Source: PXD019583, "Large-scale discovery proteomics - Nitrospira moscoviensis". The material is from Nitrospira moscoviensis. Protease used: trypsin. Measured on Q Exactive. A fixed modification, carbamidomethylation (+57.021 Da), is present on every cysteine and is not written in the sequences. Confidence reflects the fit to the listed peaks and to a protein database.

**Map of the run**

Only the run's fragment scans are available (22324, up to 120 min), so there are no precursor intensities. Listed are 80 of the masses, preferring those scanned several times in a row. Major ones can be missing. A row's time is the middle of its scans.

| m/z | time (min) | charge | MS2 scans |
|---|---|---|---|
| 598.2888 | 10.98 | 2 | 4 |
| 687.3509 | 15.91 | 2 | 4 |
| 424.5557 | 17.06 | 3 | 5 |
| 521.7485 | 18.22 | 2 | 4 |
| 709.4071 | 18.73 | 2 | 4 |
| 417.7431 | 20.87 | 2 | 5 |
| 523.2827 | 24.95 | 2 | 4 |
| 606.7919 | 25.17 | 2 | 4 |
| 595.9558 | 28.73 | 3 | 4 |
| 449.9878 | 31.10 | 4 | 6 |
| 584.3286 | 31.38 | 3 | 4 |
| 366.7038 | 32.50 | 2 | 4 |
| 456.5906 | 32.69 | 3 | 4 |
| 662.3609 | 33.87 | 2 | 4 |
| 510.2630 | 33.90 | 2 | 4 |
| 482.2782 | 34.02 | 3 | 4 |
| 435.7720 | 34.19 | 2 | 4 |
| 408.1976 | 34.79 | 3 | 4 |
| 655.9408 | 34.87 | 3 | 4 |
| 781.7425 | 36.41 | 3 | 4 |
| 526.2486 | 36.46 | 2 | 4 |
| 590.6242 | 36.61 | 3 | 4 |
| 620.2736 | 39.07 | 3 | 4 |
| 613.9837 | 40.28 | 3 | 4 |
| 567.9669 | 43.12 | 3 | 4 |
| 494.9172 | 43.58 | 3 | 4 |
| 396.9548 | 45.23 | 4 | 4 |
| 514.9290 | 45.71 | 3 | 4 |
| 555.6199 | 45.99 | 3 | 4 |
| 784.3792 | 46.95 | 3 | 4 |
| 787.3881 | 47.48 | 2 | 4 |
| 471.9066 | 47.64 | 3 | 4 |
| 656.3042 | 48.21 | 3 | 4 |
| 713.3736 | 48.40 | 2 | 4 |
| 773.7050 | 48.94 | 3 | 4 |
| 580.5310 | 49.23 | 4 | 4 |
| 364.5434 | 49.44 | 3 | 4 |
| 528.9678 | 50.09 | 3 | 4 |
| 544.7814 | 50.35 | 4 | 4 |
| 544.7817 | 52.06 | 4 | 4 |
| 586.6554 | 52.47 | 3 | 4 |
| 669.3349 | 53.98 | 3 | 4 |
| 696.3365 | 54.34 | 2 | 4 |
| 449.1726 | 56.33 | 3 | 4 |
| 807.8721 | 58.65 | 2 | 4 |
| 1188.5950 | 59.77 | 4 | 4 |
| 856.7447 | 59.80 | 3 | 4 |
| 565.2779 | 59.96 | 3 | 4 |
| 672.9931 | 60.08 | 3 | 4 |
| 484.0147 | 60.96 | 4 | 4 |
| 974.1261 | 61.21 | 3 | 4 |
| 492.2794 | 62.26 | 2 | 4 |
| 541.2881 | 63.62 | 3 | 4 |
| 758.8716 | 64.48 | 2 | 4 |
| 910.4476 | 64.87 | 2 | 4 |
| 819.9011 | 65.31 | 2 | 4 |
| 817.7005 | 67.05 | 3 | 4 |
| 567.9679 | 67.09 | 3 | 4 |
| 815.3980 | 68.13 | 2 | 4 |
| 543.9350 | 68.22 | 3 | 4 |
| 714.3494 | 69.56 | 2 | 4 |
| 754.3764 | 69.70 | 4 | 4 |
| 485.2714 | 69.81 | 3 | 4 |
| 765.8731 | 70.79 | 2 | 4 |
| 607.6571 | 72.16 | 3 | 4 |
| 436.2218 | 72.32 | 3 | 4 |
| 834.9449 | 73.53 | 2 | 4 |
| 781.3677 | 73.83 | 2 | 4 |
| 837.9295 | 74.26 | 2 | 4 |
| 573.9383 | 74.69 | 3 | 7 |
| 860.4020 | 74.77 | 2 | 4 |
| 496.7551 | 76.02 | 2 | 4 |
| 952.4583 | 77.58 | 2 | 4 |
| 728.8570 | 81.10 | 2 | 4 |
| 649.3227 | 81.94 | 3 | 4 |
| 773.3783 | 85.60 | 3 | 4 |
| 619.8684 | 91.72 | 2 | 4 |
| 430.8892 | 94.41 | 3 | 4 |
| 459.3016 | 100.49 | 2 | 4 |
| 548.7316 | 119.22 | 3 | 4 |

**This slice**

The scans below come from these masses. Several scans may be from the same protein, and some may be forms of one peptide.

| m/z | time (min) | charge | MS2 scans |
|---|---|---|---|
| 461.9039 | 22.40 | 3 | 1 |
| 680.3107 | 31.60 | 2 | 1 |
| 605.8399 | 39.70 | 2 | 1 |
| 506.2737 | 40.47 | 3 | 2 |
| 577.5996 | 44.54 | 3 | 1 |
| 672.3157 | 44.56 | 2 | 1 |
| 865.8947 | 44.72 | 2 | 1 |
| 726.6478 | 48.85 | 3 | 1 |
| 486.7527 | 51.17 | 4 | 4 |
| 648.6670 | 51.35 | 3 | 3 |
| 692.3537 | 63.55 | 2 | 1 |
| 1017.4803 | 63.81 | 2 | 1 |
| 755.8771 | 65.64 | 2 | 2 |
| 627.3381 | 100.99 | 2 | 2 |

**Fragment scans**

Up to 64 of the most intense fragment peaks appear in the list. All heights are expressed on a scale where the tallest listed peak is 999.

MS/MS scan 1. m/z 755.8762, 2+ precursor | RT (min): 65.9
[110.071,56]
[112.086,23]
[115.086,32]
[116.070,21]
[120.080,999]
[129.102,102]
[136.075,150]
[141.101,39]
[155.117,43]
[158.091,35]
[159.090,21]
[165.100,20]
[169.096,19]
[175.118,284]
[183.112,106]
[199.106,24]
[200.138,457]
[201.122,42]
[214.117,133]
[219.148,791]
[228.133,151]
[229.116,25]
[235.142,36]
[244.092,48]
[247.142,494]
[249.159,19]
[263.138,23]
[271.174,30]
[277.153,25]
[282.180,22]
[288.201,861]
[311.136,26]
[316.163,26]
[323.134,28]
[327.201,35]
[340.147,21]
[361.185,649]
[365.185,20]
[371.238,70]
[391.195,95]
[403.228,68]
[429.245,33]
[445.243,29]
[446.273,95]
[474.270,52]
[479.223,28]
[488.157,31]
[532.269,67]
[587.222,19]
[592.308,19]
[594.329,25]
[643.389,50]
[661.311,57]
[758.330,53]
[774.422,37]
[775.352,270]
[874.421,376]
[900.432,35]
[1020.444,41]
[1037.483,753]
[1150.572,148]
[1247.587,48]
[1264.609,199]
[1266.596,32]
Fragment matches:
- 175.118: y(1) +R
- 288.201: y(2) +I
- 403.228: y(3) +D
- 532.269: y(4) +E
- 661.311: y(5) +E
- 775.352: y(6) +N
- 874.421: y(7) +V
- 1037.483: y(8) +Y
- 1150.572: y(9) +I
- 1264.609: y(10) +N
- 247.142: b(2) +FV
- 361.185: b(3) +N
- 474.270: b(4) +I
- 158.091: y(1)-NH3
- 271.174: y(2)-NH3
- 758.330: y(6)-NH3
- 1247.587: y(10)-NH3
- 219.148: a(2)
- 446.273: a(4)
- 200.138: NI-CO internal
- 201.122: DI-CO internal
- 214.117: VN internal
- 228.133: NI internal
- 229.116: DI internal
- 235.142: YV-CO internal
- 244.092: NE internal
- 249.159: IY-CO internal
- 263.138: YV internal
- 277.153: IY internal
- 327.201: VNI internal
- 391.195: NIY internal
- 488.157: NEED internal
- 112.086: R-NH3 immonium
- 120.080: F immonium
- 136.075: Y immonium
Proposed peptides:
1. FVNIYVNEEDIR, confident

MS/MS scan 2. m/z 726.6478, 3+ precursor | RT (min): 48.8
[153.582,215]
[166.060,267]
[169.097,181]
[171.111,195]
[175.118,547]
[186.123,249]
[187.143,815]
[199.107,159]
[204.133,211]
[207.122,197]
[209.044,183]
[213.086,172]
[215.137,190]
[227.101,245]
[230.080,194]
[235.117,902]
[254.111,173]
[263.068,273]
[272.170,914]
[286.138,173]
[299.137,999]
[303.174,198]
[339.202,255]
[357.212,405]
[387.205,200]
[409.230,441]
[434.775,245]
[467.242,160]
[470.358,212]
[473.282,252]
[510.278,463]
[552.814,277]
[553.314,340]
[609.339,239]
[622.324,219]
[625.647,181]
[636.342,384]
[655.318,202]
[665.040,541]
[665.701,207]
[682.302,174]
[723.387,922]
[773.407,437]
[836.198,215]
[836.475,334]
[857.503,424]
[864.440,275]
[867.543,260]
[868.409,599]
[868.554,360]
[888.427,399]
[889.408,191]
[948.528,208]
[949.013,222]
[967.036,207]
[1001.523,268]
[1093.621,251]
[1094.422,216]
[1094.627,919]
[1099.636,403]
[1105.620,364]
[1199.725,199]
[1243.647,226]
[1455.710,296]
Fragment matches:
- 175.118: y(1) +R
- 272.170: y(2) +P
- 409.230: y(3) +H
- 510.278: y(4) +T
- 609.339: y(5) +V
- 723.387: y(6) +N
- 836.475: y(7) +L
- 299.137: a(2)
Proposed peptides:
1. YYM(ox)DYTGCGNTLNVTHPR, fairly confident
Looks chimeric with: TIPHSGKPDELIDHYGIGAR, 3+, precursor 726.04. Ions: b(2) 215.137, y(3) 303.174, y(5) 473.282, y(6) 636.342, y(7) 773.407, y(8) 888.427, y(13) 1455.710

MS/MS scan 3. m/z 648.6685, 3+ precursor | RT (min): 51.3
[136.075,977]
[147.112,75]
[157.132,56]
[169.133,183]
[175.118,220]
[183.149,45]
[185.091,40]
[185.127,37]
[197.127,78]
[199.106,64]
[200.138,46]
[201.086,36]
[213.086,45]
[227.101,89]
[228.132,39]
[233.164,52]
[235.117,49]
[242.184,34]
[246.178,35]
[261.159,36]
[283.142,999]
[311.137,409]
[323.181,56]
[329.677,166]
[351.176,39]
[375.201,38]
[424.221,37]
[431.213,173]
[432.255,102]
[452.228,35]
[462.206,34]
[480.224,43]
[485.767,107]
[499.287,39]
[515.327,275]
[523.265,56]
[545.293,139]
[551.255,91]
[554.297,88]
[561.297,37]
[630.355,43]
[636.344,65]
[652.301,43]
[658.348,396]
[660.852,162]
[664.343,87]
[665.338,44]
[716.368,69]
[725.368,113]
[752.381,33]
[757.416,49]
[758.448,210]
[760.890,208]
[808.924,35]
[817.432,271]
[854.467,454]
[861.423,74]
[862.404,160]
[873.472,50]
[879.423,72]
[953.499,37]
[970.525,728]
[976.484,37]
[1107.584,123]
Fragment matches:
- 175.118: y(1) +R
- 515.327: y(4) +VQI
- 630.355: y(5) +D
- 758.448: y(6) +K
- 873.472: y(7) +D
- 970.525: y(8) +P
- 485.767: y(8)++
- 1107.584: y(9) +H
- 554.297: y(9)++
- 660.852: y(12)++ +GGV
- 725.368: y(13)++ +E
- 760.890: y(14)++ +A
- 817.432: y(15)++ +L
- 311.137: b(2) +YF
- 424.221: b(3) +L
- 953.499: y(8)-NH3
- 545.293: y(9)-H2O++
- 716.368: y(13)-H2O++
- 752.381: y(14)-NH3++
- 808.924: y(15)-NH3++
- 283.142: a(2)
- 157.132: LA-CO internal
- 185.091: PD-CO internal
- 185.127: LA internal
- 200.138: VQ-CO internal
- 201.086: AE internal
- 213.086: PD internal
- 228.132: VQ internal
- 233.164: FL-CO internal
- 235.117: HP internal
- 261.159: FL internal
- 351.176: GGVH internal
- 136.075: Y immonium
Proposed peptides:
1. YFLAEGGVHPDKDVQIR, confident

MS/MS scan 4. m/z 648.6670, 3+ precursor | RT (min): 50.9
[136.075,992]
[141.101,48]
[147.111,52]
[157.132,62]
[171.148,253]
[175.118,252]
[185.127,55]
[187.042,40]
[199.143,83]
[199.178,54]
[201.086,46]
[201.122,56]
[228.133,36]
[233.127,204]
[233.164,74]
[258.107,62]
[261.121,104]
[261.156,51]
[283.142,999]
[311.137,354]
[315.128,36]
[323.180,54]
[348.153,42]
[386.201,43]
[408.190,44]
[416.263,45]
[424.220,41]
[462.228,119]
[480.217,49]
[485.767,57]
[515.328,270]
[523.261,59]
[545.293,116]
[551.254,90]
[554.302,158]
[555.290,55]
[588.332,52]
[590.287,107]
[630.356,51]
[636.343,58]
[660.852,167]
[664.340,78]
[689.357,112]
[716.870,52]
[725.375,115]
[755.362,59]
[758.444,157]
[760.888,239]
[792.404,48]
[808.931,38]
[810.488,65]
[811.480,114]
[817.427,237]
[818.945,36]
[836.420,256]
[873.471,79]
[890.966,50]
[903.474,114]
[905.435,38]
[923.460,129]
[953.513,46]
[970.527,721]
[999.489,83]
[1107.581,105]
The same precursor as scan 3 and at about the same time. Recurring here: that scan's y(8), y(8)++, y(9), y(9)++, y(12)++, y(13)++, y(14)++ and y(15)++.
Fragment matches:
- 175.118: y(1) +R
- 416.263: y(3) +QI
- 515.328: y(4) +V
- 630.356: y(5) +D
- 758.444: y(6) +K
- 873.471: y(7) +D
- 970.527: y(8) +P
- 485.767: y(8)++
- 1107.581: y(9) +H
- 554.302: y(9)++
- 660.852: y(12)++ +GGV
- 725.375: y(13)++ +E
- 760.888: y(14)++ +A
- 817.427: y(15)++ +L
- 890.966: y(16)++ +F
- 311.137: b(2) +YF
- 424.220: b(3) +L
- 953.513: y(8)-NH3
- 545.293: y(9)-H2O++
- 716.870: y(13)-NH3++
- 808.931: y(15)-NH3++
- 283.142: a(2)
- 157.132: LA-CO internal
- 185.127: LA internal
- 201.086: AE internal
- 228.133: VQ internal
- 233.164: FL-CO internal
- 258.107: AEG internal
- 261.156: FL internal
- 315.128: AEGG internal
- 136.075: Y immonium
Proposed peptides:
1. YFLAEGGVHPDKDVQIR, confident

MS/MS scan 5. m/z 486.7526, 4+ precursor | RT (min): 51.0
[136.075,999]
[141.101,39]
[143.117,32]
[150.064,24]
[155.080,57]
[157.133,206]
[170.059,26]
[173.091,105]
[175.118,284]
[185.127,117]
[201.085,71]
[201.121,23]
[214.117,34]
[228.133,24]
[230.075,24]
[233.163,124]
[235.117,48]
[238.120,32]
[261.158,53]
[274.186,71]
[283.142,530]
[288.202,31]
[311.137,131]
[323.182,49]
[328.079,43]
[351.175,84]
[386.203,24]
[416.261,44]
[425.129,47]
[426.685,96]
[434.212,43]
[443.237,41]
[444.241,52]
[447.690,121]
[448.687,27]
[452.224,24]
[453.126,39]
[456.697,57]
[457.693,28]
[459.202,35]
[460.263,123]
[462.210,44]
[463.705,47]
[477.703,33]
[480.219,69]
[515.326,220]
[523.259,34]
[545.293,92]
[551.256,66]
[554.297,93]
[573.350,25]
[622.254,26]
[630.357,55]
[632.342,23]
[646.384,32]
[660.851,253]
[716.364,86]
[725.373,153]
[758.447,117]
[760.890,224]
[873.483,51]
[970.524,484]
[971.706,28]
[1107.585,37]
The same neutral mass as scan 4, in a different charge state and at about the same time. The peaks in common include scan 4's y(6), y(7), y(8), y(9), y(9)++, y(12)++, y(13)++ and y(14)++.
Fragment matches:
- 175.118: y(1) +R
- 288.202: y(2) +I
- 416.261: y(3) +Q
- 515.326: y(4) +V
- 630.357: y(5) +D
- 758.447: y(6) +K
- 873.483: y(7) +D
- 970.524: y(8) +P
- 1107.585: y(9) +H
- 554.297: y(9)++
- 632.342: y(11)++ +GV
- 660.851: y(12)++ +G
- 725.373: y(13)++ +E
- 760.890: y(14)++ +A
- 545.293: y(15)+++ +L
- 311.137: b(2) +YF
- 716.364: y(13)-H2O++
- 283.142: a(2)
- 157.133: LA-CO internal
- 173.091: AE-CO internal
- 185.127: LA internal
- 201.085: AE internal
- 214.117: GGV internal
- 228.133: VQ internal
- 233.163: FL-CO internal
- 235.117: HP internal
- 261.158: FL internal
- 351.175: GGVH internal
- 136.075: Y immonium
Proposed peptides:
1. YFLAEGGVHPDKDVQIR, confident

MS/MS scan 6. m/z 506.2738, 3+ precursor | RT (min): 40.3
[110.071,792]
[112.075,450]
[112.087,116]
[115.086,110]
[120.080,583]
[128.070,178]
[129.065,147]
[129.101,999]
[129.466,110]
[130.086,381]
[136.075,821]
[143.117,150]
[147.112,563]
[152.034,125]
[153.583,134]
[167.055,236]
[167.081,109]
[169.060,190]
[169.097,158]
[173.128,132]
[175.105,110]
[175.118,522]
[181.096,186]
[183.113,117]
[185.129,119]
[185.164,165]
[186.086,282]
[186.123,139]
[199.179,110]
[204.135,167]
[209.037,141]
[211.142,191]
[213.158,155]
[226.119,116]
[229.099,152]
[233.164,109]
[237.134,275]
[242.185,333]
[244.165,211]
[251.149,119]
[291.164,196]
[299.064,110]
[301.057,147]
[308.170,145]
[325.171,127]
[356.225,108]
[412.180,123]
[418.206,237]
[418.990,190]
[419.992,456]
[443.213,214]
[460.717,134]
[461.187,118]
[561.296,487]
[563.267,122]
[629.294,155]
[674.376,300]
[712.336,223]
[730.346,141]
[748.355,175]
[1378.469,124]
Fragment matches:
- 147.112: y(1) +K
- 204.135: y(2) +G
- 291.164: y(3) +S
- 561.296: y(6) +GNV
- 674.376: y(7) +I
- 237.134: b(2) +VH
- 308.170: b(3) +A
- 629.294: b(6) +TGY
- 730.346: b(7) +T
- 129.101: y(1)-H2O
- 130.086: y(1)-NH3
- 186.123: y(2)-H2O
- 712.336: b(7)-H2O
- 110.071: H immonium
- 136.075: Y immonium
Proposed peptides:
1. VHATGYTIIGNVSGK, confident

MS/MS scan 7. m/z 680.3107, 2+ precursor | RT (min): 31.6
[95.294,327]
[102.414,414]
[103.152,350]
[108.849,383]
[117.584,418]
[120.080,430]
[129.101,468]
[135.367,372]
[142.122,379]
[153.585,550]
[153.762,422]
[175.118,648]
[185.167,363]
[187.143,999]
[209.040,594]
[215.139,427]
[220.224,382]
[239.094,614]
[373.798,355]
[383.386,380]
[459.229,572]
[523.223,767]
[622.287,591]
Fragment matches:
- 175.118: y(1) +R
- 523.223: y(5)
- 215.139: b(2) +LT
- 459.229: y(5)-CH4SO
- 187.143: a(2)
Proposed peptides:
1. LTGSSDLYGM(ox)SGR, fairly confident

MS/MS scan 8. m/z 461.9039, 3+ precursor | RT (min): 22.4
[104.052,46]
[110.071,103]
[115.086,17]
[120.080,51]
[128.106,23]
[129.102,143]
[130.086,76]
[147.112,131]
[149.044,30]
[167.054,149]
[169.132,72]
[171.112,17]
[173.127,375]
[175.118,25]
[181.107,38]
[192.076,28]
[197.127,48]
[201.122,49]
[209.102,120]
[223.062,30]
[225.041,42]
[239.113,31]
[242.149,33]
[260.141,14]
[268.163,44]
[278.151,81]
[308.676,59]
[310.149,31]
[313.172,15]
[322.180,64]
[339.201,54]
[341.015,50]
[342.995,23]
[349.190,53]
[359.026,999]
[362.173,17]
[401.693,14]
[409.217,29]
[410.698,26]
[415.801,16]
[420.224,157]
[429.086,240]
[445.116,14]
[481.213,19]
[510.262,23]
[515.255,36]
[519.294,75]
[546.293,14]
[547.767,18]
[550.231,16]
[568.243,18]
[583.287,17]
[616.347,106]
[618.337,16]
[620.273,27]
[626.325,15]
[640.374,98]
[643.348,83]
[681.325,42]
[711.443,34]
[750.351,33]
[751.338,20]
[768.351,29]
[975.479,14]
Fragment matches:
- 147.112: y(1) +K
- 278.151: y(2) +M
- 349.190: y(3) +A
- 420.224: y(4) +A
- 519.294: y(5) +V
- 616.347: y(6) +P
- 308.676: y(6)++
- 975.479: y(10)
- 201.122: b(2) +SI
- 409.217: b(4) +AH
- 510.262: b(5) +T
- 681.325: b(7) +GN
- 768.351: b(8) +S
- 129.102: y(1)-H2O
- 130.086: y(1)-NH3
- 260.141: y(2)-H2O
- 547.767: y(11)-H2O++
- 583.287: y(12)-H2O++
- 750.351: b(8)-H2O
- 751.338: b(8)-NH3
- 173.127: a(2)
- 242.149: VAA internal
- 268.163: PVA internal
- 310.149: AHT internal
- 339.201: PVAA internal
- 104.052: M immonium
- 110.071: H immonium
Proposed peptides:
1. SIAHTGNSPVAAMK, confident

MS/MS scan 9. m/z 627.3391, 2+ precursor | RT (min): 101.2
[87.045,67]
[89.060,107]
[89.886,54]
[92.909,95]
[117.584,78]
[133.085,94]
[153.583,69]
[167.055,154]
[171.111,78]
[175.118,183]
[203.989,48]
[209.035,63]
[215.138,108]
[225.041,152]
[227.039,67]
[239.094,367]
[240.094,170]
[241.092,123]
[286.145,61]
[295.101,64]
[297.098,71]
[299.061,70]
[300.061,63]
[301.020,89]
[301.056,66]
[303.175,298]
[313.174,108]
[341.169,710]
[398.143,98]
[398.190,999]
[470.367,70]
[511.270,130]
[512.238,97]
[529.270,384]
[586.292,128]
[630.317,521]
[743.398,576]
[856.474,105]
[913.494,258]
Fragment matches: nothing assigned
Proposed peptides: unassigned

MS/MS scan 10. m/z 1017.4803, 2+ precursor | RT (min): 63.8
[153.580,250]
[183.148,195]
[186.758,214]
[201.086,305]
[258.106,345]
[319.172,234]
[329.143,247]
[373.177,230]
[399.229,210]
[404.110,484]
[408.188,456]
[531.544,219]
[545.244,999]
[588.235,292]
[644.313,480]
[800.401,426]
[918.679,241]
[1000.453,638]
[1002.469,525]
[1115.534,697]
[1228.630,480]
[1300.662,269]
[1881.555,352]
Fragment matches: nothing assigned
Proposed peptides: none found

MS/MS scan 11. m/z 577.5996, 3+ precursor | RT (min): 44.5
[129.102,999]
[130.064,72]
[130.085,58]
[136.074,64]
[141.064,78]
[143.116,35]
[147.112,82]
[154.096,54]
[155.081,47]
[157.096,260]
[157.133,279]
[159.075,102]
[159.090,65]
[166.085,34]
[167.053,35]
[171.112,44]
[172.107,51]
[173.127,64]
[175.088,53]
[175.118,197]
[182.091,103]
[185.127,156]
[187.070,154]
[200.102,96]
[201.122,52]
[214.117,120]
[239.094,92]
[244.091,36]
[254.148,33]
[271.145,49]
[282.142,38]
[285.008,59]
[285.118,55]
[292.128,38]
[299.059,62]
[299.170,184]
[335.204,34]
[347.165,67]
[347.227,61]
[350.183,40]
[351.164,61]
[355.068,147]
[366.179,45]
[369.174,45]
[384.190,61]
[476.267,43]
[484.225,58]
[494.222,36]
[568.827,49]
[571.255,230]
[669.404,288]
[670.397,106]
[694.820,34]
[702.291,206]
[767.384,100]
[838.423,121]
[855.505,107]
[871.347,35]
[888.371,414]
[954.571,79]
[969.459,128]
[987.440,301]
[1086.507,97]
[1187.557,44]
Fragment matches:
- 175.118: y(1) +R
- 347.165: y(3) +GD
- 484.225: y(4) +H
- 571.255: y(5) +S
- 702.291: y(6) +M
- 888.371: y(7) +W
- 987.440: y(8) +V
- 494.222: y(8)++
- 1086.507: y(9) +V
- 1187.557: y(10) +T
- 694.820: y(13)++ +GGS
- 157.096: b(2) +GV
- 214.117: b(3) +G
- 871.347: y(7)-NH3
- 129.102: a(2)
- 159.075: GE-CO internal
- 173.127: TV-CO internal
- 187.070: GE internal
- 201.122: TV internal
- 244.091: GEG internal
- 159.090: W immonium
Proposed peptides:
1. GVGEGGSTVVWMSHGDR, confident

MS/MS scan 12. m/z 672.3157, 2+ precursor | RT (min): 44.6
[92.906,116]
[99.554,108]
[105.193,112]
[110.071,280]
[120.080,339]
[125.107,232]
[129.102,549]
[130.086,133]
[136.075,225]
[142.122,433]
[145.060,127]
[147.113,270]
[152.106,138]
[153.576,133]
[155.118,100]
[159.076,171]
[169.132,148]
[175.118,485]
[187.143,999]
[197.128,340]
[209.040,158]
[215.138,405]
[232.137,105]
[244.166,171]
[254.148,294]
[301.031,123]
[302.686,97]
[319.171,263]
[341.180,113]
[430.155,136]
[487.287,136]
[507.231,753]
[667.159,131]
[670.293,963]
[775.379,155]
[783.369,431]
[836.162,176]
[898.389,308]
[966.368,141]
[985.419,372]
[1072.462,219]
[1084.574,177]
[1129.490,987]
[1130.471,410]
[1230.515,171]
Relative to scan 7, the neutral mass is about 15.99 Da lighter. Recurring here: that scan's b(2) and y(1). Shifted by that mass: scan 7's y(5) to 507.231.
Fragment matches:
- 175.118: y(1) +R
- 232.137: y(2) +G
- 319.171: y(3) +S
- 507.231: y(5) +GM
- 670.293: y(6) +Y
- 783.369: y(7) +L
- 898.389: y(8) +D
- 985.419: y(9) +S
- 1072.462: y(10) +S
- 1129.490: y(11) +G
- 1230.515: y(12) +T
- 215.138: b(2) +LT
- 197.128: b(2)-H2O
- 254.148: b(3)-H2O
- 341.180: b(4)-H2O
- 187.143: a(2)
- 244.166: a(3)
- 145.060: GS internal
- 159.076: TG internal
- 136.075: Y immonium
Proposed peptides:
1. LTGSSDLYGMSGR, confident

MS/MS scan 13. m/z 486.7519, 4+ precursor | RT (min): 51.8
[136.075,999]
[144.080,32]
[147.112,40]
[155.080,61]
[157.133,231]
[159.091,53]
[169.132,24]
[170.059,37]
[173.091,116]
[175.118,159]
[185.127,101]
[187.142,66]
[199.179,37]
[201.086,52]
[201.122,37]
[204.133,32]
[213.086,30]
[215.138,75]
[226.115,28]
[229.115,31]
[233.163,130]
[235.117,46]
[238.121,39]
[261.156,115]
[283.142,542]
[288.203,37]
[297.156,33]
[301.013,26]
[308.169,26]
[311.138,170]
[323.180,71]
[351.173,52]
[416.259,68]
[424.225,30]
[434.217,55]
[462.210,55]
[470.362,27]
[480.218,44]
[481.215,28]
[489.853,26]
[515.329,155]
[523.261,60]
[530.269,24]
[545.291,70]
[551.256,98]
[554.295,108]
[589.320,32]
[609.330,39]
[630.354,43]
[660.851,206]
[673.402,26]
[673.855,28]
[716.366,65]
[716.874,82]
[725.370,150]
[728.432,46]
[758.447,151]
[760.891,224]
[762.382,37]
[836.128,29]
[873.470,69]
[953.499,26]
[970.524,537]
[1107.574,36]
Same neutral mass as scan 4, at another charge. Recurring here: scan 4's y(6), y(7), y(8), y(9), y(9)++, y(12)++, y(13)++ and y(14)++.
Fragment matches:
- 175.118: y(1) +R
- 288.203: y(2) +I
- 416.259: y(3) +Q
- 515.329: y(4) +V
- 630.354: y(5) +D
- 758.447: y(6) +K
- 873.470: y(7) +D
- 970.524: y(8) +P
- 1107.574: y(9) +H
- 554.295: y(9)++
- 660.851: y(12)++ +GGV
- 725.370: y(13)++ +E
- 760.891: y(14)++ +A
- 545.291: y(15)+++ +L
- 311.138: b(2) +YF
- 424.225: b(3) +L
- 953.499: y(8)-NH3
- 716.366: y(13)-H2O++
- 283.142: a(2)
- 157.133: LA-CO internal
- 173.091: AE-CO internal
- 185.127: LA internal
- 201.086: AE internal
- 213.086: PD internal
- 235.117: HP internal
- 351.173: GGVH internal
- 136.075: Y immonium
Proposed peptides:
1. YFLAEGGVHPDKDVQIR, confident

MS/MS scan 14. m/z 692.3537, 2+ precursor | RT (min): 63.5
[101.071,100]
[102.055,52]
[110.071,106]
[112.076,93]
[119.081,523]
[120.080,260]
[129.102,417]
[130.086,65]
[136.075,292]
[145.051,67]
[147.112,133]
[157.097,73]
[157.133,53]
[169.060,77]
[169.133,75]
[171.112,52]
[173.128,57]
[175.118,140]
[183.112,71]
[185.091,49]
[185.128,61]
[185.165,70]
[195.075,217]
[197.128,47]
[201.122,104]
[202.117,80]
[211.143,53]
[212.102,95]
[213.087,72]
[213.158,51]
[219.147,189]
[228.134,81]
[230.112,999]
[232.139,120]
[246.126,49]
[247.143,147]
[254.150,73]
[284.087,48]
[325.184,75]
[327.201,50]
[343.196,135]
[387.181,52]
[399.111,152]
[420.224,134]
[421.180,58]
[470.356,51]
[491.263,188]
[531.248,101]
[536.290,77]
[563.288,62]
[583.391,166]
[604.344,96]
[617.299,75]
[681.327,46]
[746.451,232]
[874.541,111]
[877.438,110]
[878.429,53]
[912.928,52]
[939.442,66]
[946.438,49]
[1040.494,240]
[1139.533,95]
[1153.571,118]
Fragment matches:
- 147.112: y(1) +K
- 420.224: y(3) +CI
- 491.263: y(4) +A
- 604.344: y(5) +L
- 877.438: y(8) +SDA
- 1040.494: y(9) +Y
- 1153.571: y(10) +L
- 230.112: b(2) +TQ
- 343.196: b(3) +L
- 129.102: y(1)-H2O
- 130.086: y(1)-NH3
- 212.102: b(2)-H2O
- 213.087: b(2)-NH3
- 325.184: b(3)-H2O
- 946.438: b(9)-NH3
- 202.117: a(2)
- 387.181: SDAL internal
- 101.071: Q immonium
- 136.075: Y immonium
Proposed peptides:
1. TQLYSDALACIK via the M+1 peak, fairly confident

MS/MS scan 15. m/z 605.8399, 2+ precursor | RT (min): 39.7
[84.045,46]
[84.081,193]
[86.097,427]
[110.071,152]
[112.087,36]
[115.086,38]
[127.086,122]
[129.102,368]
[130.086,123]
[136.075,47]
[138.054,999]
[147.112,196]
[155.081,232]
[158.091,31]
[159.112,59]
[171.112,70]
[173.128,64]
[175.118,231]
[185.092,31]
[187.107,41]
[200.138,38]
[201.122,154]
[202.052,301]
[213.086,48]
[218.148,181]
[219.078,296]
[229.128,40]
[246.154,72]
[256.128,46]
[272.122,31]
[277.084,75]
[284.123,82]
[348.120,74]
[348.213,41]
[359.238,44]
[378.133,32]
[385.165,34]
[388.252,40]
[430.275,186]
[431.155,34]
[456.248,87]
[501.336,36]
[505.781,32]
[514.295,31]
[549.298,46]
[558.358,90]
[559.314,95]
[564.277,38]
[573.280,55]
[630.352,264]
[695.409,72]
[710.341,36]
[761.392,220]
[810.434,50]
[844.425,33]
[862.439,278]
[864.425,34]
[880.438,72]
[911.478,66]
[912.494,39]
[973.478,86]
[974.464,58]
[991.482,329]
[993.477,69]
Fragment matches:
- 147.112: y(1) +K
- 218.148: y(2) +A
- 388.252: y(4) +GI
- 501.336: y(5) +I
- 558.358: y(6) +G
- 695.409: y(7) +H
- 348.213: y(7)++
- 810.434: y(8) +D
- 911.478: y(9) +T
- 456.248: y(9)++
- 505.781: y(10)++ +V
- 549.298: y(11)++ +S
- 201.122: b(2) +LS
- 710.341: b(7)
- 880.438: b(9) +IG
- 129.102: y(1)-H2O
- 130.086: y(1)-NH3
- 200.138: y(2)-H2O
- 862.439: b(9)-H2O
- 173.128: a(2)
- 84.081: K-NH3 immonium
- 86.097: L/I immonium
- 110.071: H immonium
Proposed peptides:
1. LSVTDHGIGIAK, confident
Looks chimeric with: AM(ox)ETMAEALAR, 2+, precursor 605.28. Ions: y(1) 175.118, b(2) 219.078, y(2) 246.154, b(3) 348.120, y(3) 359.238, y(4) 430.275, y(5) 559.314, y(6) 630.352, y(7) 761.392, y(9) 991.482

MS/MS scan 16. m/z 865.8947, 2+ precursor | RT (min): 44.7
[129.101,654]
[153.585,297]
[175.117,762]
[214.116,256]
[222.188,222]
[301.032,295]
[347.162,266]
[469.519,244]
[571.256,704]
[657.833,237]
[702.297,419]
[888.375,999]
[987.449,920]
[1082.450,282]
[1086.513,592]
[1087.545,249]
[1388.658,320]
The same neutral mass as scan 11, in a different charge state and at about the same time. Shared peaks include scan 11's b(3), y(1), y(3), y(5), y(6), y(7), y(8) and y(9).
Fragment matches:
- 175.117: y(1) +R
- 347.162: y(3) +GD
- 571.256: y(5) +SH
- 702.297: y(6) +M
- 888.375: y(7) +W
- 987.449: y(8) +V
- 1086.513: y(9) +V
- 1388.658: y(13)
- 214.116: b(3) +GVG
- 129.101: a(2)
Proposed peptides:
1. GVGEGGSTVVWMSHGDR, confident

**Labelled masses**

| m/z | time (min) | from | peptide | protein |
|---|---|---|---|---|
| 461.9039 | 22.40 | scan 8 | SIAHTGNSPVAAMK | guaA |
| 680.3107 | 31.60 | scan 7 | LTGSSDLYGM(ox)SGR | glgX |
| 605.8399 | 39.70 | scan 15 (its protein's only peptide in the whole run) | LSVTDHGIGIAK | cztS (rests on one peptide) |
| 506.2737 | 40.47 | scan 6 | VHATGYTIIGNVSGK | glnB |
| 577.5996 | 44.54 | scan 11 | GVGEGGSTVVWMSHGDR | guaA |
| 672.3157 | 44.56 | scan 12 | LTGSSDLYGMSGR | glgX |
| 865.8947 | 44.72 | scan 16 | GVGEGGSTVVWMSHGDR | guaA |
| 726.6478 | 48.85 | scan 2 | YYM(ox)DYTGCGNTLNVTHPR | glgX |
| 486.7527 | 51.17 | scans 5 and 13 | YFLAEGGVHPDKDVQIR | Putative nitrate ABC transporter, nitrate binding protein NrtA (A0A0K2GA00) |
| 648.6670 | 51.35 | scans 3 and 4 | YFLAEGGVHPDKDVQIR | Putative nitrate ABC transporter, nitrate binding protein NrtA (A0A0K2GA00) |
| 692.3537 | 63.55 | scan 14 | TQLYSDALACIK via the M+1 peak | - |
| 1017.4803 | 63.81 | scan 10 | unassigned | - |
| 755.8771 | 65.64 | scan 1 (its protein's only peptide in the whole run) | FVNIYVNEEDIR | Molybdopterin synthase sulfur carrier subunit (A0A0K2GCY2) (rests on one peptide) |
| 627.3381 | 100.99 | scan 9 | unassigned | - |

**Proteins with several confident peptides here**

- Scans 2, 7 and 12: 2 peptides of Glycogen operon protein GlgX-like protein (glgX, A0A0K2GH55). These scans cover residues 313-330 and 437-449 of its 715 residues.
- Scans 8, 11 and 16: 2 peptides of GMP synthase [glutamine-hydrolyzing] (guaA, A0A0K2GB03). These scans cover residues 122-138 and 148-161 of its 518 residues.